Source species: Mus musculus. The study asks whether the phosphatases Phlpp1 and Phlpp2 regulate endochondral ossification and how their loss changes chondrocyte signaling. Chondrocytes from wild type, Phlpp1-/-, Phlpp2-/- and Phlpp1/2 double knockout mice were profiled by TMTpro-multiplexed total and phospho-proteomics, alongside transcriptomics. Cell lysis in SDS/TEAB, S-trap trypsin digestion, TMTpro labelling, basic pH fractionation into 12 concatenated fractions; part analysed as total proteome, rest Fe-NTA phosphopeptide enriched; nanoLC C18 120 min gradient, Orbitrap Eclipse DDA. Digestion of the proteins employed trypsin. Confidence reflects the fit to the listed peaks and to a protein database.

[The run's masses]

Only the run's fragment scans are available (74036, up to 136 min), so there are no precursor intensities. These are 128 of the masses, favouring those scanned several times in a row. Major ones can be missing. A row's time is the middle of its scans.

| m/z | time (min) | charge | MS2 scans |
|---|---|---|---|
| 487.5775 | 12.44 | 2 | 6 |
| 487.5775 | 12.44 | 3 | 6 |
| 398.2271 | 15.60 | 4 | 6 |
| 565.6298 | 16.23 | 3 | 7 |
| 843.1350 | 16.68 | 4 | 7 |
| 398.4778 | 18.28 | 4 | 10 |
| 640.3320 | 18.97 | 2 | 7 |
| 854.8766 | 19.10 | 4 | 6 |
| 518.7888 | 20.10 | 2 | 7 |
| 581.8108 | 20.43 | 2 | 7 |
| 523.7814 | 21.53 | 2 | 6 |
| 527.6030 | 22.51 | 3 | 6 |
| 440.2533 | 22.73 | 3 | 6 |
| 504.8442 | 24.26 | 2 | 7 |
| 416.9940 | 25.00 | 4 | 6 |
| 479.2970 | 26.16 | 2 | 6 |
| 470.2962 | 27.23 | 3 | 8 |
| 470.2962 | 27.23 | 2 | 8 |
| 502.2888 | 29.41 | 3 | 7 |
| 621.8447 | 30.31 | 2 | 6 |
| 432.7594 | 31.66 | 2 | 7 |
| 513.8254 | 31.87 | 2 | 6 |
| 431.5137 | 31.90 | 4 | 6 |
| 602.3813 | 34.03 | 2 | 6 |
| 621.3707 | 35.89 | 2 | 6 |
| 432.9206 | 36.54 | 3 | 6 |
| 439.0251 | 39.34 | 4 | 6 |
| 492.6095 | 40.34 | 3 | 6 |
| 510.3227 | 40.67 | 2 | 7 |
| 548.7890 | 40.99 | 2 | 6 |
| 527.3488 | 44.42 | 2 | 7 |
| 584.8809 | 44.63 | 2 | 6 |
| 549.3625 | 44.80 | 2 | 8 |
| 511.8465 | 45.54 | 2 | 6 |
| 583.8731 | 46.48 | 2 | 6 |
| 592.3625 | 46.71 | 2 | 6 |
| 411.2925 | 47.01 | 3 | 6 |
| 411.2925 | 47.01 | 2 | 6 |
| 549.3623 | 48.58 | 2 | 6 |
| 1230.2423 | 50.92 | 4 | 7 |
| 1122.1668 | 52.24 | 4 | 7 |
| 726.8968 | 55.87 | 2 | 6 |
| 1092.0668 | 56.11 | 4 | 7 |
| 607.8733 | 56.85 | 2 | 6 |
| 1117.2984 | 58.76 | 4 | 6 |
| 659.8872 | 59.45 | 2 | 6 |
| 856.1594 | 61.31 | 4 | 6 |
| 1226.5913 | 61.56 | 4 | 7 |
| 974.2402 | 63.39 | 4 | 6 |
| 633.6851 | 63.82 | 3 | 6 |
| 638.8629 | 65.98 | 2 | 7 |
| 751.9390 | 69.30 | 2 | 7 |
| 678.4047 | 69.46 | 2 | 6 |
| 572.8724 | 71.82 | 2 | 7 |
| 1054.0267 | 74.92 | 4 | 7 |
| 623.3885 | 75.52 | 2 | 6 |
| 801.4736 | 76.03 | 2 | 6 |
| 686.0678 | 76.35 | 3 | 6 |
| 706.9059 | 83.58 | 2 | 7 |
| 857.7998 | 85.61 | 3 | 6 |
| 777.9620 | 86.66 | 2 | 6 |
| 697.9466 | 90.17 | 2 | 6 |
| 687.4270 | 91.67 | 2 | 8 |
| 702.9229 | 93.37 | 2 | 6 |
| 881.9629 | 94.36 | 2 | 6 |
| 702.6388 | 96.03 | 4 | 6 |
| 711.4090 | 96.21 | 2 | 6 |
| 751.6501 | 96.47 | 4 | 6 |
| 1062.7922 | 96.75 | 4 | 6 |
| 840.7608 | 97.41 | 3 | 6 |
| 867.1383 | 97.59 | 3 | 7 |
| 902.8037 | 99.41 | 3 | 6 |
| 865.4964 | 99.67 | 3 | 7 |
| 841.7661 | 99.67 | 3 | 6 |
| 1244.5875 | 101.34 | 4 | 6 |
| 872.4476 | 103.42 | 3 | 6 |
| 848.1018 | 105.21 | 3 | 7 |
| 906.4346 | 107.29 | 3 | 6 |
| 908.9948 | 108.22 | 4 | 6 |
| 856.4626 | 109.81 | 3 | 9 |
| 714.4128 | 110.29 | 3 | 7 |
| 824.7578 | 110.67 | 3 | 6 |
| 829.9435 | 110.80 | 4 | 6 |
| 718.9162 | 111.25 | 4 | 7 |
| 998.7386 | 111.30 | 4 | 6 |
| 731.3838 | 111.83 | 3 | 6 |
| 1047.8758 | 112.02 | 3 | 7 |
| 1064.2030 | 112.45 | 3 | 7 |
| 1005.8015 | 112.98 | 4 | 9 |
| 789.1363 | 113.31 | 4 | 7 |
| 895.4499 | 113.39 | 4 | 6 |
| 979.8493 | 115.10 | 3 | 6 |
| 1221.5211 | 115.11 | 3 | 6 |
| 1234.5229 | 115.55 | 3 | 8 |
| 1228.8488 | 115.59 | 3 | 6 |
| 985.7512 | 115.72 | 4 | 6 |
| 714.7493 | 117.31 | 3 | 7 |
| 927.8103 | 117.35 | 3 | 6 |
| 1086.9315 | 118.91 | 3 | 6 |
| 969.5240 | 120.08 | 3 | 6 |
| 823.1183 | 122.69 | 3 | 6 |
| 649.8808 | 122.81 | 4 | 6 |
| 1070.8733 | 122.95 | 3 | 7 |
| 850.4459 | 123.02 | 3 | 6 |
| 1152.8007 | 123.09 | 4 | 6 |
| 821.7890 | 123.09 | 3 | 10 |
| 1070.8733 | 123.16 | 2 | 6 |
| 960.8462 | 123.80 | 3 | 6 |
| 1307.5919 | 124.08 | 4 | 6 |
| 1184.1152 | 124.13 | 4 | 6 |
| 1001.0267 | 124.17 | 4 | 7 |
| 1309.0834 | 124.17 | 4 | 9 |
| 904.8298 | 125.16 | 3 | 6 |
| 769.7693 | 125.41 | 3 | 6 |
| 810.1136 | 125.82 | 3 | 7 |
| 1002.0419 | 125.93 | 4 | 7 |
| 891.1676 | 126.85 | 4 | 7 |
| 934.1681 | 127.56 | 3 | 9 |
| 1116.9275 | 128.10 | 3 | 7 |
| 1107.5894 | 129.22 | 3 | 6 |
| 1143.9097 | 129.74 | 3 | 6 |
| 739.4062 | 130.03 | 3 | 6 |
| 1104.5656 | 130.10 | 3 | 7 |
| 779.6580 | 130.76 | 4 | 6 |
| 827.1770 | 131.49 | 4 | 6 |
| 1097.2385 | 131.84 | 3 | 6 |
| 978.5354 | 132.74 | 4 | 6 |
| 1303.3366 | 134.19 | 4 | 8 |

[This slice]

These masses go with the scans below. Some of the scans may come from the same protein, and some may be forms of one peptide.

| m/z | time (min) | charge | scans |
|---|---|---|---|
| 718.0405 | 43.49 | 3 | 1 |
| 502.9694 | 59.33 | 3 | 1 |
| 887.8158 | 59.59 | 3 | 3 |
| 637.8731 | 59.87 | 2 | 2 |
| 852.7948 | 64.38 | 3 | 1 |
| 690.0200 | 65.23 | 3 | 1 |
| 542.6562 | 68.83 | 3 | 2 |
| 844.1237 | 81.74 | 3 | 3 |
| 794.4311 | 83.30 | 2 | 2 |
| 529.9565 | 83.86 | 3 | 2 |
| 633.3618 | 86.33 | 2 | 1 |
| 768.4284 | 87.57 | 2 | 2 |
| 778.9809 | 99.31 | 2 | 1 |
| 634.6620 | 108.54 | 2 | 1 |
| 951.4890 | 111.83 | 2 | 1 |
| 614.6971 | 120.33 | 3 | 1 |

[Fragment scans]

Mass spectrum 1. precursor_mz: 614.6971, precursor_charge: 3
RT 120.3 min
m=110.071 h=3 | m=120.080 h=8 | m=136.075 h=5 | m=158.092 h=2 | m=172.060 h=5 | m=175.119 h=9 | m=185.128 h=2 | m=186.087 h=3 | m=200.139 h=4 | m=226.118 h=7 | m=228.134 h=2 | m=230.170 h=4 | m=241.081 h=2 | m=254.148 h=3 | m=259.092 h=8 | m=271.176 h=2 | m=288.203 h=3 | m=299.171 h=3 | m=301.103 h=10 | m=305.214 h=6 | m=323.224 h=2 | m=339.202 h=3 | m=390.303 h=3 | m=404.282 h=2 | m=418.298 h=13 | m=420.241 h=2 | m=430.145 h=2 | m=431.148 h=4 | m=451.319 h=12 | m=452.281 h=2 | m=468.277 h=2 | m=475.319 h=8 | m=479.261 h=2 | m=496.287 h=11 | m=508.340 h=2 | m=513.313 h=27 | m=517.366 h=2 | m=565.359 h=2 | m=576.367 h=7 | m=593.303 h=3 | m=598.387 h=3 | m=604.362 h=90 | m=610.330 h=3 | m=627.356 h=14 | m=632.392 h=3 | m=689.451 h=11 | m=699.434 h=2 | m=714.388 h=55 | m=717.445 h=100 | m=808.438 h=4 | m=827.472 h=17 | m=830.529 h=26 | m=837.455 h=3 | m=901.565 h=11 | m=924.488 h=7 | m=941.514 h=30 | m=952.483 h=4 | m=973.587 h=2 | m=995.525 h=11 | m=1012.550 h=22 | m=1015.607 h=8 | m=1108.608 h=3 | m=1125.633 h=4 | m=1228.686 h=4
First choice: (tmtpro)-LGEILANLSNPQLR
Estimated probability: 0.99
Protein: Mediator of RNA polymerase II transcription subunit 24 (Med24, Q99K74)
Labelled peaks: {"158.09": "y1-NH3", "175.12": "y1", "185.13": "internal-LA", "186.09": "internal-AN", "200.14": "internal-NL-CO", "226.12": "internal-PQ", "228.13": "internal-NL", "271.18": "y2-NH3", "288.20": "y2", "299.17": "internal-LAN", "305.21": "whole tag", "339.20": "internal-PQL", "390.30": "a1", "418.30": "b1", "475.32": "b2", "496.29": "y4-NH3", "513.31": "y4", "576.37": "a3", "604.36": "b3", "610.33": "y5-NH3", "627.36": "y5", "689.45": "a4", "699.43": "b4-H2O", "714.39": "y6", "717.45": "b4", "827.47": "y7", "830.53": "b5", "901.57": "b6", "924.49": "y8-NH3", "941.51": "y8", "995.53": "y9-NH3", "1012.55": "y9", "1015.61": "b7", "1108.61": "y10-NH3", "1125.63": "y10"}

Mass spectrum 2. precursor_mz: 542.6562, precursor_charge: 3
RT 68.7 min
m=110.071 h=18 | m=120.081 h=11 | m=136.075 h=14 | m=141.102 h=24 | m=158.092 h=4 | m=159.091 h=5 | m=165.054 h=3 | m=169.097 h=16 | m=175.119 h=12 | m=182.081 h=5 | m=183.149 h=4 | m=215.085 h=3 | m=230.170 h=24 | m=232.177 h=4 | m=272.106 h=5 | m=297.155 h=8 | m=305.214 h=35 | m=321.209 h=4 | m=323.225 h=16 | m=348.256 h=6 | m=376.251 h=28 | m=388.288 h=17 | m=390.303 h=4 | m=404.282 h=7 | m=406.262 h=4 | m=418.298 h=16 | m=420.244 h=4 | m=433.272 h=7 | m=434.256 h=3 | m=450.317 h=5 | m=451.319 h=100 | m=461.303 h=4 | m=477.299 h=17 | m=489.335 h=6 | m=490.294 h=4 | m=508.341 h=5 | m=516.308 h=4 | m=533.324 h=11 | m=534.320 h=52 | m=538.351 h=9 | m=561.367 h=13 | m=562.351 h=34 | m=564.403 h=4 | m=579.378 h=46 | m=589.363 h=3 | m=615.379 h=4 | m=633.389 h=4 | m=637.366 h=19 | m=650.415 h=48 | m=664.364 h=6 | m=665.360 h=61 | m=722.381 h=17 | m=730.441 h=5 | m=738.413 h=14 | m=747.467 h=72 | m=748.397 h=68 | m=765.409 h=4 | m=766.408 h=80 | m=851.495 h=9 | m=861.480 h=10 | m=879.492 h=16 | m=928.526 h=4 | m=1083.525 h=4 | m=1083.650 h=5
First choice: (tmtpro)-ATGMTLPAQK(tmtpro)
Estimated probability: 0.99
Protein: Antiviral innate immune response receptor RIG-I (Rigi, Q6Q899)
Labelled peaks: {"141.10": "internal-PA-CO", "169.10": "internal-PA", "297.16": "internal-PAQ", "305.21": "whole tag", "348.26": "a1", "376.25": "b1", "451.32": "y1", "477.30": "b2", "516.31": "b3-H2O", "534.32": "b3", "561.37": "y2-H2O", "562.35": "y2-NH3", "579.38": "y2", "633.39": "y3-NH3", "637.37": "a4", "650.42": "y3", "665.36": "b4", "730.44": "y4-NH3", "738.41": "a5", "747.47": "y4", "748.40": "b5-H2O", "766.41": "b5", "851.50": "a6", "861.48": "b6-H2O", "879.49": "b6"}

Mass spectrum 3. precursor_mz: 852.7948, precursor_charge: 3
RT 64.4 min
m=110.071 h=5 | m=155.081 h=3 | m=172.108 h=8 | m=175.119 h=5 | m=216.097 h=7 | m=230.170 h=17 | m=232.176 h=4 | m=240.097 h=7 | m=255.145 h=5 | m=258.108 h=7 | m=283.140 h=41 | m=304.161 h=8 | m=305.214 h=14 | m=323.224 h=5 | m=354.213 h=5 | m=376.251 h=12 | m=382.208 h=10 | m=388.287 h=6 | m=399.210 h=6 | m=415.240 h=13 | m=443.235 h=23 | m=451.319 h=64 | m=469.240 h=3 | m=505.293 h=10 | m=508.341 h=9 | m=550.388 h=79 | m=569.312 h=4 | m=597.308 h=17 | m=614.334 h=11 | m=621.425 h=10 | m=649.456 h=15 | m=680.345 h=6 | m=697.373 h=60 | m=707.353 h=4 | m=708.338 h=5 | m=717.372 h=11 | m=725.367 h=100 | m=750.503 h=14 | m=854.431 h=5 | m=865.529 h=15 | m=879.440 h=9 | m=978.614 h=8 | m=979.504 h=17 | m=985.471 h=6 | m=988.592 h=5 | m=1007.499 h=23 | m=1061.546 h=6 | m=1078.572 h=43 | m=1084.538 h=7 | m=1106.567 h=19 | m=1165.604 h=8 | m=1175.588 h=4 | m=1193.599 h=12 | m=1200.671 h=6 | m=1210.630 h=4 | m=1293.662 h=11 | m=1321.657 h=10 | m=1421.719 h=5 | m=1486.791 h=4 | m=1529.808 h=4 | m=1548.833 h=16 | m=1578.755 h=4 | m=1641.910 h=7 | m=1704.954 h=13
First choice: RGAGTPGQPGQVSQQELDTVVK(tmtpro)
Estimated probability: 0.99
Protein: Protein ERGIC-53 (Lman1, Q9D0F3)
Labelled peaks: {"155.08": "internal-PG", "216.10": "internal-SQ", "240.10": "internal-QE-H2O", "258.11": "internal-QE", "283.14": "internal-PGQ", "305.21": "whole tag", "382.21": "internal-PGQV", "415.24": "a5", "443.24": "b5", "451.32": "y1", "469.24": "internal-PGQVS", "550.39": "y2", "569.31": "a7", "597.31": "b7", "649.46": "y3", "697.37": "a8", "707.35": "b8-H2O", "708.34": "b8-NH3", "725.37": "b8", "750.50": "y4", "865.53": "y5", "879.44": "b10", "978.61": "y6", "979.50": "a11", "1007.50": "b11", "1078.57": "a12", "1106.57": "b12", "1165.60": "a13", "1175.59": "b13-H2O", "1193.60": "b13", "1293.66": "a14", "1321.66": "b14", "1578.76": "b16"}

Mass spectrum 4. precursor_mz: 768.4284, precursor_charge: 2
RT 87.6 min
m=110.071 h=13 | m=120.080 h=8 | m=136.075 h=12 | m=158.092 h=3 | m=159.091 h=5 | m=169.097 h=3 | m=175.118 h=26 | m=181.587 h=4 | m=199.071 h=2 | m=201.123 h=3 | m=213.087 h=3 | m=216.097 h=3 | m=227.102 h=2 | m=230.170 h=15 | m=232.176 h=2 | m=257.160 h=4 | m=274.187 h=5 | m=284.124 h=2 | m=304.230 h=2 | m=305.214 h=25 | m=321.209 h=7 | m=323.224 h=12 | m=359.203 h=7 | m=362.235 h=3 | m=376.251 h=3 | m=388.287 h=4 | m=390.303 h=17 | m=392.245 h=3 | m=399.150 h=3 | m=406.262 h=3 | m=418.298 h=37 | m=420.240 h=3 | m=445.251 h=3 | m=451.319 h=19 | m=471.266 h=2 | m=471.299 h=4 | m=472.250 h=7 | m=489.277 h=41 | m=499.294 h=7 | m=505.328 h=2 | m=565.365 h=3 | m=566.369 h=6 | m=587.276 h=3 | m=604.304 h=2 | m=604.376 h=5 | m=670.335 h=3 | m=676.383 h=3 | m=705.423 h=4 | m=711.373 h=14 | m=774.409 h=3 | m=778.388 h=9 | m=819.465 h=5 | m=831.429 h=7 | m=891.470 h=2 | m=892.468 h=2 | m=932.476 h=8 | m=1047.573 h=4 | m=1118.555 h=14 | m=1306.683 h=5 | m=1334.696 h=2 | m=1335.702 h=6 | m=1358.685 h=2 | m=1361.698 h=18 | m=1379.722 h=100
First choice: (tmtpro)-LWTGGLDNTVR
Estimated probability: 0.99
Protein: Transducin-like enhancer protein 1 (Tle1, Q62440) (or a close relative)
Labelled peaks: {"158.09": "y1-NH3", "159.09": "imm W", "175.12": "y1", "216.10": "internal-TGG", "257.16": "y2-NH3", "274.19": "y2", "305.21": "whole tag", "390.30": "a1", "418.30": "b1", "471.27": "y4-H2O", "472.25": "y4-NH3", "489.28": "y4", "587.28": "y5-NH3", "604.30": "y5", "604.38": "b2", "705.42": "b3", "774.41": "y7", "819.47": "b5", "831.43": "y8", "932.48": "y9", "1047.57": "b7", "1118.56": "y10"}

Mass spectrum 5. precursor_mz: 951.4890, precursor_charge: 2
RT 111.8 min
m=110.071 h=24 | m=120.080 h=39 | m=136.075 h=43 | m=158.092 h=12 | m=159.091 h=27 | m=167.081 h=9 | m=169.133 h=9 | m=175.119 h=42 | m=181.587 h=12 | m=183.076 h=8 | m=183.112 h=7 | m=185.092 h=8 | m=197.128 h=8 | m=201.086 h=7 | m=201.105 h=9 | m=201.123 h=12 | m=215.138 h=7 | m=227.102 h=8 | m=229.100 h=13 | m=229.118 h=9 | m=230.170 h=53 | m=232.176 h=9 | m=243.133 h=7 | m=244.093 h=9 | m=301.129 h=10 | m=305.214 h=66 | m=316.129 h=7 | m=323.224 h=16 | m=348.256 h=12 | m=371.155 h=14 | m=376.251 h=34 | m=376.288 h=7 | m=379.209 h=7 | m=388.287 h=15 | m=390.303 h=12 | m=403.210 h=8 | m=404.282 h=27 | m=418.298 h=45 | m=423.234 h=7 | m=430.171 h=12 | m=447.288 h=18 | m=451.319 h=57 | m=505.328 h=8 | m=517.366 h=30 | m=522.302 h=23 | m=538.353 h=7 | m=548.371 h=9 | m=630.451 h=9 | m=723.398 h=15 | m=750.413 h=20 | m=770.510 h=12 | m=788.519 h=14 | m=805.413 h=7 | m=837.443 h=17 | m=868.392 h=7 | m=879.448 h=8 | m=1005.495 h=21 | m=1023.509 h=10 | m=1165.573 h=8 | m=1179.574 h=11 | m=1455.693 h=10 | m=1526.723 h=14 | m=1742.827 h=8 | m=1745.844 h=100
First choice: (tmtpro)-AAFENWEVEVTFR
Estimated probability: 0.99
Protein: Protein ERGIC-53 (Lman1, Q9D0F3)
Labelled peaks: {"120.08": "imm F", "158.09": "y1-NH3", "159.09": "imm W", "175.12": "y1", "305.21": "whole tag", "348.26": "a1", "376.25": "b1", "423.23": "y3", "430.17": "internal-ENW", "447.29": "b2", "522.30": "y4", "723.40": "b4", "750.41": "y6", "837.44": "b5", "879.45": "y7", "1179.57": "y9", "1455.69": "y11", "1526.72": "y12"}

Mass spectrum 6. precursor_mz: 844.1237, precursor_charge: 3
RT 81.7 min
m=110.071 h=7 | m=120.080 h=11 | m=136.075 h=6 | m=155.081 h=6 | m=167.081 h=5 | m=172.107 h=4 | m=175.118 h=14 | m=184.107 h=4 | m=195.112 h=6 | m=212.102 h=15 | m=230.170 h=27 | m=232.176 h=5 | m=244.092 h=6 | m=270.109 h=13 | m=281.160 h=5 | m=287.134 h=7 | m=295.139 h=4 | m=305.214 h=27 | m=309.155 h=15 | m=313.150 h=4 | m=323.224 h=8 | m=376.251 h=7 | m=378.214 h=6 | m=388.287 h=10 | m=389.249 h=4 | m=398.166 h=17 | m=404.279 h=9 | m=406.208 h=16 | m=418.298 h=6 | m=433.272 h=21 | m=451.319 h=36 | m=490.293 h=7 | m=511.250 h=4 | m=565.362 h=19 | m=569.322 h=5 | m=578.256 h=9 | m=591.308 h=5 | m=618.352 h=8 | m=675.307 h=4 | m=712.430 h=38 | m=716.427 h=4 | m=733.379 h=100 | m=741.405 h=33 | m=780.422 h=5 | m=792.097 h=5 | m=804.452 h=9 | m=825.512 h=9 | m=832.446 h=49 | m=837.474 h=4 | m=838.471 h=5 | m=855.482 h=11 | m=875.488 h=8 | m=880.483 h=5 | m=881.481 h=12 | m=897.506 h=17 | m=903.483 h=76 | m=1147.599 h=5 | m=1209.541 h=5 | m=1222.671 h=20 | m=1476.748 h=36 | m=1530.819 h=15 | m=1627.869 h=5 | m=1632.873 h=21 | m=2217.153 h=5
First choice: (tmtpro)-QGQDVAPPPNPGDQIFNK(tmtpro)
Estimated probability: 0.99
Protein: Microtubule-associated protein RP/EB family member 3 (Mapre3, Q6PER3)
Labelled peaks: {"120.08": "imm F", "155.08": "internal-PG", "184.11": "internal-PN-CO", "195.11": "internal-PP", "212.10": "internal-PN", "244.09": "internal-QD", "270.11": "internal-PGD", "305.21": "whole tag", "309.16": "internal-PPN", "398.17": "internal-PGDQ", "406.21": "internal-PPPN", "433.27": "b1", "451.32": "y1", "490.29": "b2", "511.25": "internal-PGDQI", "565.36": "y2", "578.26": "internal-PPNPGD", "618.35": "b3", "712.43": "y3", "733.38": "b4", "804.45": "a5", "825.51": "y4", "832.45": "b5", "875.49": "a6", "903.48": "b6", "1222.67": "y8", "1530.82": "y11", "1627.87": "y12"}

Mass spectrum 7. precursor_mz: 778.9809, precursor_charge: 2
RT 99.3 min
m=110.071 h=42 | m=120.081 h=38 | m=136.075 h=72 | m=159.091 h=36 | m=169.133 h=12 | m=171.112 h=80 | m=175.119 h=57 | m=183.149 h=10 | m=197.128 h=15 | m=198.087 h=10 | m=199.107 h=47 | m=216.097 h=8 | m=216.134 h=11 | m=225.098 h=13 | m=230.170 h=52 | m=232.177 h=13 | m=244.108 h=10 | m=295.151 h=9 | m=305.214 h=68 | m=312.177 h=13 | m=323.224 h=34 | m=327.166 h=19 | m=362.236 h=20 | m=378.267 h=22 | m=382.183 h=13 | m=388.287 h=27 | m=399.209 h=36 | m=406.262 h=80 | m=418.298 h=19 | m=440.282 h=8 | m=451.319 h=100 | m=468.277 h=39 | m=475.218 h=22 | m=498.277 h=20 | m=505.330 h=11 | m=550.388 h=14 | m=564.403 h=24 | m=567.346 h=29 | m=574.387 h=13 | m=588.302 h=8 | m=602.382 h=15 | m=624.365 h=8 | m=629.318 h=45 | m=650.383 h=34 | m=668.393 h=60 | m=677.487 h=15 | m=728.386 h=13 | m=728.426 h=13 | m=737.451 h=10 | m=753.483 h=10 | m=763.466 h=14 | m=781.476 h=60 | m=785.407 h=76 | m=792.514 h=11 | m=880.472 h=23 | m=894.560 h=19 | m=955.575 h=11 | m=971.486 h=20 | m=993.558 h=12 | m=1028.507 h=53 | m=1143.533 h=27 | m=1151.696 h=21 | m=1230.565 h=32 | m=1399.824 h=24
First choice: (tmtpro)-TPVYDLLK(tmtpro)
Estimated probability: 0.99
Protein: RISC-loading complex subunit TARBP2 (Tarbp2, P97473)
Labelled peaks: {"136.08": "imm Y", "305.21": "whole tag", "378.27": "a1", "406.26": "b1", "451.32": "y1", "475.22": "internal-PVYD", "564.40": "y2", "567.35": "y7-H2O 2+", "574.39": "a3", "588.30": "internal-PVYDL", "602.38": "b3", "677.49": "y3", "792.51": "y4", "880.47": "b5", "955.58": "y5", "993.56": "b6", "1151.70": "y7"}

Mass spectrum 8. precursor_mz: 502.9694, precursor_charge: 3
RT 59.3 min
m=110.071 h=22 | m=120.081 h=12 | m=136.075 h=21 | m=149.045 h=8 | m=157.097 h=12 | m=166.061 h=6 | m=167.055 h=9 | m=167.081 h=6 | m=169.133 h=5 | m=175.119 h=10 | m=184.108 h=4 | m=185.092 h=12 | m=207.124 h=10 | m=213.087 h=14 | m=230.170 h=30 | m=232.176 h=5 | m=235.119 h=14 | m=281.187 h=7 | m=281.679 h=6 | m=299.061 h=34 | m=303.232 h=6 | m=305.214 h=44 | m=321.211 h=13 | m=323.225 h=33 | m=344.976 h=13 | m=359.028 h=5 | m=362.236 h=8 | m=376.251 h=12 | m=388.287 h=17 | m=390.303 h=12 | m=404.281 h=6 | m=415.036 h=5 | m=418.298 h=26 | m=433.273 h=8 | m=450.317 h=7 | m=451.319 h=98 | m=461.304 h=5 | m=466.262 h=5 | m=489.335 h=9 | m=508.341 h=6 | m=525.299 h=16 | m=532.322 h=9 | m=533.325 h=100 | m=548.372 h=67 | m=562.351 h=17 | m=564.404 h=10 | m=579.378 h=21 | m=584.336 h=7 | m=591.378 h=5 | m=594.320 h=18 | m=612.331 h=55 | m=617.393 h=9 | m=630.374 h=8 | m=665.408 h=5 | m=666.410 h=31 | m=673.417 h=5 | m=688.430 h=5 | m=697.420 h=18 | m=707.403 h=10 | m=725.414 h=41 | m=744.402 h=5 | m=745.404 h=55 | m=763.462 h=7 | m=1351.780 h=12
First choice: (tmtpro)-GYSLPHPK(tmtpro)
Estimated probability: 0.99
Protein: Protein PRRC2B (Prrc2b, Q7TPM1)
Labelled peaks: {"110.07": "imm H", "136.08": "imm Y", "305.21": "whole tag", "362.24": "b1", "451.32": "y1", "525.30": "b2", "548.37": "y2", "584.34": "a3", "594.32": "b3-H2O", "612.33": "b3", "697.42": "a4", "707.40": "b4-H2O", "725.41": "b4"}

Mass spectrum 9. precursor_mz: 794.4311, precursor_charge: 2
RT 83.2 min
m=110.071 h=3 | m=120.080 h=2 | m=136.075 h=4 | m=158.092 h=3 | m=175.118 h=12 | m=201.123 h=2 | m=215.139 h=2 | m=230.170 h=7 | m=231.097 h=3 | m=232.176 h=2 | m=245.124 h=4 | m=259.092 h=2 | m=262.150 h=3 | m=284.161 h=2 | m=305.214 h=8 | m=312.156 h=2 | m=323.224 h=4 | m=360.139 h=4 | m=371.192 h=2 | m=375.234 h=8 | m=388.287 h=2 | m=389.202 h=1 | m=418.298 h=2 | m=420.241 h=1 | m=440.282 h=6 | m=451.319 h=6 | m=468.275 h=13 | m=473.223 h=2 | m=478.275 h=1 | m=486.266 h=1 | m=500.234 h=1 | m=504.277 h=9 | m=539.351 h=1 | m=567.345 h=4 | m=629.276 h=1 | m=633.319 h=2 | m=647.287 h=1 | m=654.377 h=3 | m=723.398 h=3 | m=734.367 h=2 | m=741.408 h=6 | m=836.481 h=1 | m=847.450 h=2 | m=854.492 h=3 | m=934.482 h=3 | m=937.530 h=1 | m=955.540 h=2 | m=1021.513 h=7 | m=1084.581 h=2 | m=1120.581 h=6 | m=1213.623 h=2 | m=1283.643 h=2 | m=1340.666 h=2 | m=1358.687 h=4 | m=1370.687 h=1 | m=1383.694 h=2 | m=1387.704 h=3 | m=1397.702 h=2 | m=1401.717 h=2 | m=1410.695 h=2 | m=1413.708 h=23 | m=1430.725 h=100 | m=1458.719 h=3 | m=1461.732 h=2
First choice: (tmtpro)-YVSSLTEEISR
Estimated probability: 0.99
Protein: Protein ERGIC-53 (Lman1, Q9D0F3)
Labelled peaks: {"136.08": "imm Y", "158.09": "y1-NH3", "175.12": "y1", "245.12": "y2-NH3", "262.15": "y2", "305.21": "whole tag", "360.14": "internal-TEE", "375.23": "y3", "389.20": "internal-SSLT", "440.28": "a1", "468.28": "b1", "473.22": "internal-LTEE", "486.27": "y4-H2O", "504.28": "y4", "539.35": "a2", "567.35": "b2", "633.32": "y5", "654.38": "b3", "723.40": "b4-H2O", "734.37": "y6", "741.41": "b4", "836.48": "b5-H2O", "847.45": "y7", "854.49": "b5", "934.48": "y8", "937.53": "b6-H2O", "955.54": "b6", "1021.51": "y9", "1084.58": "b7", "1120.58": "y10", "1213.62": "b8"}

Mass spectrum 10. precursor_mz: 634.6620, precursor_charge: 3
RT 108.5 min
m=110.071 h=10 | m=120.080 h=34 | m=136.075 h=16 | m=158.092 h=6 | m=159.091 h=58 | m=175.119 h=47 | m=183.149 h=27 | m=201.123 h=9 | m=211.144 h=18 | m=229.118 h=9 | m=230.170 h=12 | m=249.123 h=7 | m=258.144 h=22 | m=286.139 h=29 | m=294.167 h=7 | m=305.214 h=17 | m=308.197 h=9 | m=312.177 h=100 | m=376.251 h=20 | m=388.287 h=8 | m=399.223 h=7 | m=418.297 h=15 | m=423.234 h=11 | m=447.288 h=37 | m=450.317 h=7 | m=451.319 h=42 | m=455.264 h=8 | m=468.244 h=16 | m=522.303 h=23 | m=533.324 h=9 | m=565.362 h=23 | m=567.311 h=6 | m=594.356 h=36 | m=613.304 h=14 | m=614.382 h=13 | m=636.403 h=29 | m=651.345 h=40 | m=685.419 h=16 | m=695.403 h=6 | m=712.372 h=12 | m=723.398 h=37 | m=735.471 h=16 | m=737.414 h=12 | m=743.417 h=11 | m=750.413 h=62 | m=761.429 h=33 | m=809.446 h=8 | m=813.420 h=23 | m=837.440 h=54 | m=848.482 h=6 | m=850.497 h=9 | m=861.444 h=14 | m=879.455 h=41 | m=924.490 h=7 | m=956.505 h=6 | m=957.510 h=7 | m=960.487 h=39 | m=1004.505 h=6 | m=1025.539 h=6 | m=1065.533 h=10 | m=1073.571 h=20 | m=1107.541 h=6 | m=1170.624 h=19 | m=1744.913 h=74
The same neutral mass as scan 5, in a different charge state, but 3 min earlier. Recurring here: that scan's b2, b4, b5, y1, y3, y4, y6 and y7.
First choice: (tmtpro)-AAFENWEVEVTFR
Estimated probability: 0.99
Protein: Protein ERGIC-53 (Lman1, Q9D0F3)
Labelled peaks: {"120.08": "imm F", "158.09": "y1-NH3", "159.09": "imm W", "175.12": "y1", "305.21": "whole tag", "376.25": "b1", "423.23": "y3", "447.29": "b2", "522.30": "y4", "594.36": "b3", "651.35": "y5", "695.40": "a4", "723.40": "b4", "750.41": "y6", "809.45": "a5", "837.44": "b5", "861.44": "y7-H2O", "879.46": "y7", "1065.53": "y8"}
Likely also present: (tmtpro)-IFAVAATYPYQVVR/3 at m/z 634.70, with b2 565.36, b3 636.40, b4 735.47, y6 761.43, y7 924.49, y8 1025.54

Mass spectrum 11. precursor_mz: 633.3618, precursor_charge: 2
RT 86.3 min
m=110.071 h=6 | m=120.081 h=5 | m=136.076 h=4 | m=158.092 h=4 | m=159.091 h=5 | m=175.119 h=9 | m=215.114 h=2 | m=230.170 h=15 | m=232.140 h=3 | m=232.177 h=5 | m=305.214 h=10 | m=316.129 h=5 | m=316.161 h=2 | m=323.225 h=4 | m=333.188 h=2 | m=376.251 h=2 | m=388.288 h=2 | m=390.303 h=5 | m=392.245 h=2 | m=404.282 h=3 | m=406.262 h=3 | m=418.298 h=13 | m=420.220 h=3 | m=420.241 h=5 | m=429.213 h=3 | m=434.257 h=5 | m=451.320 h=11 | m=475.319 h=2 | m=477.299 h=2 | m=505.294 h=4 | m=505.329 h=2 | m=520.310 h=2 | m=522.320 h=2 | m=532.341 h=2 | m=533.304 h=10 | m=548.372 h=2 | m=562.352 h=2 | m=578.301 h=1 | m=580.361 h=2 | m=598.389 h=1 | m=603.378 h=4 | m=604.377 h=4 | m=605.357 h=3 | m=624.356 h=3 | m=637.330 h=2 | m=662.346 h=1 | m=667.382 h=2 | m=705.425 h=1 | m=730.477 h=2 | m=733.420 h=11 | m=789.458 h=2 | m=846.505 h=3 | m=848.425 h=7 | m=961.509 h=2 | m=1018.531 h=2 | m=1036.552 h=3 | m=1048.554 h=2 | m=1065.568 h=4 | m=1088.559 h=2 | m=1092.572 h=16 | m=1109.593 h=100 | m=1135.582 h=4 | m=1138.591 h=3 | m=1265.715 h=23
First choice: (tmtpro)-LWEISTGR
Estimated probability: 0.99
Protein: Cleavage stimulation factor subunit 1 (Cstf1, Q99LC2)
Labelled peaks: {"158.09": "y1-NH3", "159.09": "imm W", "175.12": "y1", "215.11": "y2-NH3", "232.14": "y2", "305.21": "whole tag", "316.16": "y3-NH3", "333.19": "y3", "390.30": "a1", "418.30": "b1", "420.22": "y4", "429.21": "internal-WEI", "533.30": "y5", "604.38": "b2", "624.36": "precursor-H2O 2+", "662.35": "y6", "705.43": "a3", "733.42": "b3", "846.51": "b4", "848.43": "y7", "1265.72": "precursor"}

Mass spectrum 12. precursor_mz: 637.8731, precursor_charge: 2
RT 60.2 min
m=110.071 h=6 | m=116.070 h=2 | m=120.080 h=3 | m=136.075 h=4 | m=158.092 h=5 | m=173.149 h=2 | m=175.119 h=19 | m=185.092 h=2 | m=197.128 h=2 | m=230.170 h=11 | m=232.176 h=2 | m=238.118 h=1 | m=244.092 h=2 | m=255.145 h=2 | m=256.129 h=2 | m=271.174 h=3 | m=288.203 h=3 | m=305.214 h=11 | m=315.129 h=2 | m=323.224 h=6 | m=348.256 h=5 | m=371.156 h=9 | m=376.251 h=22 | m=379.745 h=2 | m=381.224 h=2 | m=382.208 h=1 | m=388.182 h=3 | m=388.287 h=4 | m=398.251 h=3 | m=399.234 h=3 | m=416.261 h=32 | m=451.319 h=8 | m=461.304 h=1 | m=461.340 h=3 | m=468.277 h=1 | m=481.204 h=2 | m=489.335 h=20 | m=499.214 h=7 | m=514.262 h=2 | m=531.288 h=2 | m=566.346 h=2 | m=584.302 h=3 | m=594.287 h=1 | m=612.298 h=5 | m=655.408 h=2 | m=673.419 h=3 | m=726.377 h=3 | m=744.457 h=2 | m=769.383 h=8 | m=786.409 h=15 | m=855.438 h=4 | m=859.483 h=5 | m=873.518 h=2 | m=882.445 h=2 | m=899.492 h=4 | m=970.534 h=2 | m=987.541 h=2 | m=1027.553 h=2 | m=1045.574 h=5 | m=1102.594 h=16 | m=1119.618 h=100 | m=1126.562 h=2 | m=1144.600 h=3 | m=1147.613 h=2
First choice: (tmtpro)-AIPSADQIR
Estimated probability: 0.99
Protein: Protein ERGIC-53 (Lman1, Q9D0F3)
Labelled peaks: {"158.09": "y1-NH3", "175.12": "y1", "238.12": "internal-PSA-H2O", "256.13": "internal-PSA", "271.17": "y2-NH3", "288.20": "y2", "305.21": "whole tag", "315.13": "internal-ADQ", "348.26": "a1", "371.16": "internal-PSAD", "376.25": "b1", "398.25": "y3-H2O", "399.23": "y3-NH3", "416.26": "y3", "461.34": "a2", "489.34": "b2", "499.21": "internal-PSADQ", "514.26": "y4-NH3", "531.29": "y4", "612.30": "internal-PSADQI", "655.41": "b4-H2O", "673.42": "b4", "744.46": "b5", "769.38": "y7-NH3", "786.41": "y7", "859.48": "b6", "899.49": "y8", "987.54": "b7"}

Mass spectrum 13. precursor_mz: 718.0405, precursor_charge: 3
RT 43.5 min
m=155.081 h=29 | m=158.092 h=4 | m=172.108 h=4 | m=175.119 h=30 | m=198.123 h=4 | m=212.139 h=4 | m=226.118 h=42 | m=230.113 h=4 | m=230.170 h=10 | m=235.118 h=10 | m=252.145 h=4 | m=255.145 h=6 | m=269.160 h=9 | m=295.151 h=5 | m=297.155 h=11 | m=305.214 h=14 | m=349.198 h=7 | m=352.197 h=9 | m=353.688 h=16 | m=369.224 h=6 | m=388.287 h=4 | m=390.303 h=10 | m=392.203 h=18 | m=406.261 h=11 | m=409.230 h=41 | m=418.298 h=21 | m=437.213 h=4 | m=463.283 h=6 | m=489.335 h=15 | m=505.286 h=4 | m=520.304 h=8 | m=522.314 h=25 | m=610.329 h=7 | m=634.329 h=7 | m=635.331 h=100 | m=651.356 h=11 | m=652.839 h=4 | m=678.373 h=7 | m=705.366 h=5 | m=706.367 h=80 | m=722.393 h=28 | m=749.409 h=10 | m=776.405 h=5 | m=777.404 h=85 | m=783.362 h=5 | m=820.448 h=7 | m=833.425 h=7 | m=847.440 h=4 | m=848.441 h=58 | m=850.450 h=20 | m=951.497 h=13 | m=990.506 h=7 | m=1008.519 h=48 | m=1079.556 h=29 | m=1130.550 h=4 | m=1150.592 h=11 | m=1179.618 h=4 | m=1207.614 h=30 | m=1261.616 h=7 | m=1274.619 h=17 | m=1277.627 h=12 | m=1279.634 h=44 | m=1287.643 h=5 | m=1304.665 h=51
First choice: (tmtpro)-TGGDAAAPGAAGTQAELPHR
Estimated probability: 0.99
Protein: Protein ERGIC-53 (Lman1, Q9D0F3)
Labelled peaks: {"155.08": "internal-PG", "158.09": "y1-NH3", "175.12": "y1", "226.12": "internal-APG", "230.11": "internal-TQ", "235.12": "internal-PH", "295.15": "y2-NH3", "297.16": "internal-AAPG", "305.21": "whole tag", "392.20": "y3-NH3", "406.26": "b1", "409.23": "y3", "463.28": "b2", "505.29": "y4-NH3", "520.30": "b3", "522.31": "y4", "634.33": "y5-NH3", "635.33": "b4", "651.36": "y5", "652.84": "y13 2+", "678.37": "a5", "705.37": "y6-NH3", "706.37": "b5", "722.39": "y6", "749.41": "a6", "777.40": "b6", "820.45": "a7", "833.43": "y7-NH3", "848.44": "b7", "850.45": "y7", "951.50": "y8", "990.51": "y9-H2O", "1008.52": "y9", "1079.56": "y10", "1150.59": "y11", "1207.61": "y12", "1287.64": "y13-NH3", "1304.67": "y13"}

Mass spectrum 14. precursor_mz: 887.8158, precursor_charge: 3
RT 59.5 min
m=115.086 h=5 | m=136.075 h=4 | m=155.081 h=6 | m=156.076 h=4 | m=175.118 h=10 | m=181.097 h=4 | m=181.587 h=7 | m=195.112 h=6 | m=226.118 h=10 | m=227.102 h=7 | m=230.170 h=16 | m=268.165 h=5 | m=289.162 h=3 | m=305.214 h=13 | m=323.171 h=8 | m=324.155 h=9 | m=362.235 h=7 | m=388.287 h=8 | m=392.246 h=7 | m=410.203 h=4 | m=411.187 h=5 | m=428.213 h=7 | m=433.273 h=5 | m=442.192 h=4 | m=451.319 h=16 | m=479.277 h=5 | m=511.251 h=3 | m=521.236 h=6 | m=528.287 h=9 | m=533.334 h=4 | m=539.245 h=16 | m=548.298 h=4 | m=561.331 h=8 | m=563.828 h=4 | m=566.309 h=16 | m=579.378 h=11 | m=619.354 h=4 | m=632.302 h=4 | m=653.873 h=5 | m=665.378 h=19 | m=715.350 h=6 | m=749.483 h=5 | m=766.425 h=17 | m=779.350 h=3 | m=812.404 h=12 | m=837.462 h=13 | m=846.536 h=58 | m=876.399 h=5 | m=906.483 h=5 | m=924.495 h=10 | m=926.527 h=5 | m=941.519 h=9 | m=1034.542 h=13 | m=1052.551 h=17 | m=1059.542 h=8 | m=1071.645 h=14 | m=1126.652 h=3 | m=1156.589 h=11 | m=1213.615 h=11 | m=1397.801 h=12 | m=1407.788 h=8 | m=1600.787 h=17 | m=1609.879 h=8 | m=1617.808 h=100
First choice: (tmtpro)-SSSVTASQPPESQPQPGLQK(tmtpro)
Estimated probability: 0.99
Protein: Protein PRRC2B (Prrc2b, Q7TPM1)
Labelled peaks: {"268.17": "internal-PGL", "305.21": "whole tag", "323.17": "internal-QPP", "324.16": "internal-PPE", "392.25": "b1", "410.20": "internal-SQPP", "411.19": "internal-PPES", "442.19": "internal-PESQ", "451.32": "y1", "479.28": "b2", "539.25": "internal-PPESQ", "548.30": "b3-H2O", "566.31": "b3", "579.38": "y2", "665.38": "b4", "749.48": "y4", "766.43": "b5", "837.46": "b6", "846.54": "y5", "906.48": "b7-H2O", "924.50": "b7", "1034.54": "b8-H2O", "1052.55": "b8", "1071.65": "y7", "1609.88": "y12"}

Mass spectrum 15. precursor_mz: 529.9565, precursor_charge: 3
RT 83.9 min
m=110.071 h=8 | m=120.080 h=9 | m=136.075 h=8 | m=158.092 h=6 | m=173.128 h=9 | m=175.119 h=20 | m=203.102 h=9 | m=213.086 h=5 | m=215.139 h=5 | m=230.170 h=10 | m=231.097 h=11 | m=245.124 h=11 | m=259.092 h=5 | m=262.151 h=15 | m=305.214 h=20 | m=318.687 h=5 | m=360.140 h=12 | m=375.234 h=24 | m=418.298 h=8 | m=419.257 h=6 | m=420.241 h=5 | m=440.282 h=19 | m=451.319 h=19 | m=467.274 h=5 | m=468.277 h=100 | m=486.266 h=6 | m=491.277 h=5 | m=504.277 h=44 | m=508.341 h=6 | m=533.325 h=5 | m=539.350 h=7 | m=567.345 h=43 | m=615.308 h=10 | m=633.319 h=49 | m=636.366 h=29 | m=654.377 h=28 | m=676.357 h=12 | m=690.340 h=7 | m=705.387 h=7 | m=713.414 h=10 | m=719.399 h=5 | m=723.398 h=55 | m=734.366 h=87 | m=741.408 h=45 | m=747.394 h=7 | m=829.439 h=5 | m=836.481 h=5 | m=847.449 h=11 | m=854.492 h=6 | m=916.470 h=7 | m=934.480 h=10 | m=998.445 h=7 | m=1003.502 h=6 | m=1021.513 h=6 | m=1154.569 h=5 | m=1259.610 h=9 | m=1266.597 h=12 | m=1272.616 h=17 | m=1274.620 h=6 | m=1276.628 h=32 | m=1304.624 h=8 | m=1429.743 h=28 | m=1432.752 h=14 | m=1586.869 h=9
Same neutral mass as scan 9, at another charge. Shared peaks include scan 9's y2, y3, y4, y5, y6, y7, y8 and y9.
First choice: (tmtpro)-YVSSLTEEISR
Estimated probability: 0.99
Protein: Protein ERGIC-53 (Lman1, Q9D0F3)
Labelled peaks: {"136.08": "imm Y", "158.09": "y1-NH3", "175.12": "y1", "203.10": "internal-TE-CO", "213.09": "internal-TE-H2O", "215.14": "internal-LT", "231.10": "internal-TE", "245.12": "y2-NH3", "259.09": "internal-EE", "262.15": "y2", "305.21": "whole tag", "360.14": "internal-TEE", "375.23": "y3", "440.28": "a1", "468.28": "b1", "486.27": "y4-H2O", "504.28": "y4", "539.35": "a2", "567.35": "b2", "615.31": "y5-H2O", "633.32": "y5", "636.37": "b3-H2O", "654.38": "b3", "713.41": "a4", "723.40": "b4-H2O", "734.37": "y6", "741.41": "b4", "829.44": "y7-H2O", "836.48": "b5-H2O", "847.45": "y7", "854.49": "b5", "916.47": "y8-H2O", "934.48": "y8", "1003.50": "y9-H2O", "1021.51": "y9"}

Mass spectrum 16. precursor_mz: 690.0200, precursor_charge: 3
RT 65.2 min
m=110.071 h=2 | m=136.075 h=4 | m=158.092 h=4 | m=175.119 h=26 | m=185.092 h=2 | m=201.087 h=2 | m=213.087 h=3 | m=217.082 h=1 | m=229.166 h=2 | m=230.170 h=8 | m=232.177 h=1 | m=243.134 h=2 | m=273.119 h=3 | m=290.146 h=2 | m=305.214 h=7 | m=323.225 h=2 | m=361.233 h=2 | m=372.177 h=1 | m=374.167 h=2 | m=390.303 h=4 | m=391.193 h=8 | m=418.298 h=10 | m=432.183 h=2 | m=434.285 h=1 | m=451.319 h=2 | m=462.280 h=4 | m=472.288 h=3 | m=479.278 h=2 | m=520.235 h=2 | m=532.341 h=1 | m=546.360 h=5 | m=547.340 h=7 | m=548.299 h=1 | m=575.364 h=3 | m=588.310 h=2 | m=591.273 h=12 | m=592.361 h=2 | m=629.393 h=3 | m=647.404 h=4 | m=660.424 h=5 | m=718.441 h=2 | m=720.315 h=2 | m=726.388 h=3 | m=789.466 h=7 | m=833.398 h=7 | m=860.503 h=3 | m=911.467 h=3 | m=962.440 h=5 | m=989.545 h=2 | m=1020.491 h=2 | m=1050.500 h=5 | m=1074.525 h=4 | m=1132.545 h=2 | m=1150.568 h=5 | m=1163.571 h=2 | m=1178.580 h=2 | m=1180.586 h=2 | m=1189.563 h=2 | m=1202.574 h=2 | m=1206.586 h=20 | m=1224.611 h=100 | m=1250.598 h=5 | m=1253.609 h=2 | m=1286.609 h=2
First choice: (tmtpro)-LQTAPDYGQGM(ox)NPISR
Estimated probability: 0.90
Protein: Double-stranded RNA-binding protein Staufen homolog 1 (Stau1, Q3UKX3)
Labelled peaks: {"136.08": "imm Y", "158.09": "y1-NH3", "175.12": "y1", "305.21": "whole tag", "390.30": "a1", "418.30": "b1", "472.29": "y4", "546.36": "b2", "629.39": "b3-H2O", "647.40": "b3", "718.44": "b4", "726.39": "y7-CH4SO", "911.47": "y9-CH4SO", "1074.53": "y10-CH4SO", "1189.56": "y11-CH4SO", "1286.61": "y12-CH4SO"}

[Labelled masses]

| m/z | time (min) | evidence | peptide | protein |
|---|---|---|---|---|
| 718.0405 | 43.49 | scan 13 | (tmtpro)-TGGDAAAPGAAGTQAELPHR | Lman1 |
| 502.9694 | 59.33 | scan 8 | (tmtpro)-GYSLPHPK(tmtpro) | Prrc2b |
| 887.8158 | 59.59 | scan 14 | (tmtpro)-SSSVTASQPPESQPQPGLQK(tmtpro) | Prrc2b |
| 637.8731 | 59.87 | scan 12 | (tmtpro)-AIPSADQIR | Lman1 |
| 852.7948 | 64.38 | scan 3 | RGAGTPGQPGQVSQQELDTVVK(tmtpro) | Lman1 |
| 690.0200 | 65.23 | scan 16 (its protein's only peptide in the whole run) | (tmtpro)-LQTAPDYGQGM(ox)NPISR | Stau1 (rests on one peptide) |
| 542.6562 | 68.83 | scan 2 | (tmtpro)-ATGMTLPAQK(tmtpro) | Rigi |
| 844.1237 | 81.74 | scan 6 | (tmtpro)-QGQDVAPPPNPGDQIFNK(tmtpro) | Mapre3 |
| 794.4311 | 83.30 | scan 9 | (tmtpro)-YVSSLTEEISR | Lman1 |
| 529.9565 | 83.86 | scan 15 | (tmtpro)-YVSSLTEEISR | Lman1 |
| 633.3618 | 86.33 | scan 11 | (tmtpro)-LWEISTGR | Cstf1 |
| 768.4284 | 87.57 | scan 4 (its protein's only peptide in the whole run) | (tmtpro)-LWTGGLDNTVR | Tle1 (or a close relative) (rests on one peptide) |
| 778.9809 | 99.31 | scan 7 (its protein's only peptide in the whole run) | (tmtpro)-TPVYDLLK(tmtpro) | Tarbp2 (rests on one peptide) |
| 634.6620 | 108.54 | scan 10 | (tmtpro)-AAFENWEVEVTFR | Lman1 |
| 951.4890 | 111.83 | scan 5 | (tmtpro)-AAFENWEVEVTFR | Lman1 |
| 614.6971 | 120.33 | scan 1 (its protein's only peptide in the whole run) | (tmtpro)-LGEILANLSNPQLR | Med24 (rests on one peptide) |

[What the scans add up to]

- Scans 3, 5, 9, 10, 12, 13 and 15: 5 peptides of Protein ERGIC-53 (Lman1, Q9D0F3). These scans cover residues 33-52, 81-89, 107-119 and 370-402 of its 517 residues.
- Scans 8 and 14: 2 peptides of Protein PRRC2B (Prrc2b, Q7TPM1). These scans cover residues 98-117 and 773-780 of its 1486 residues.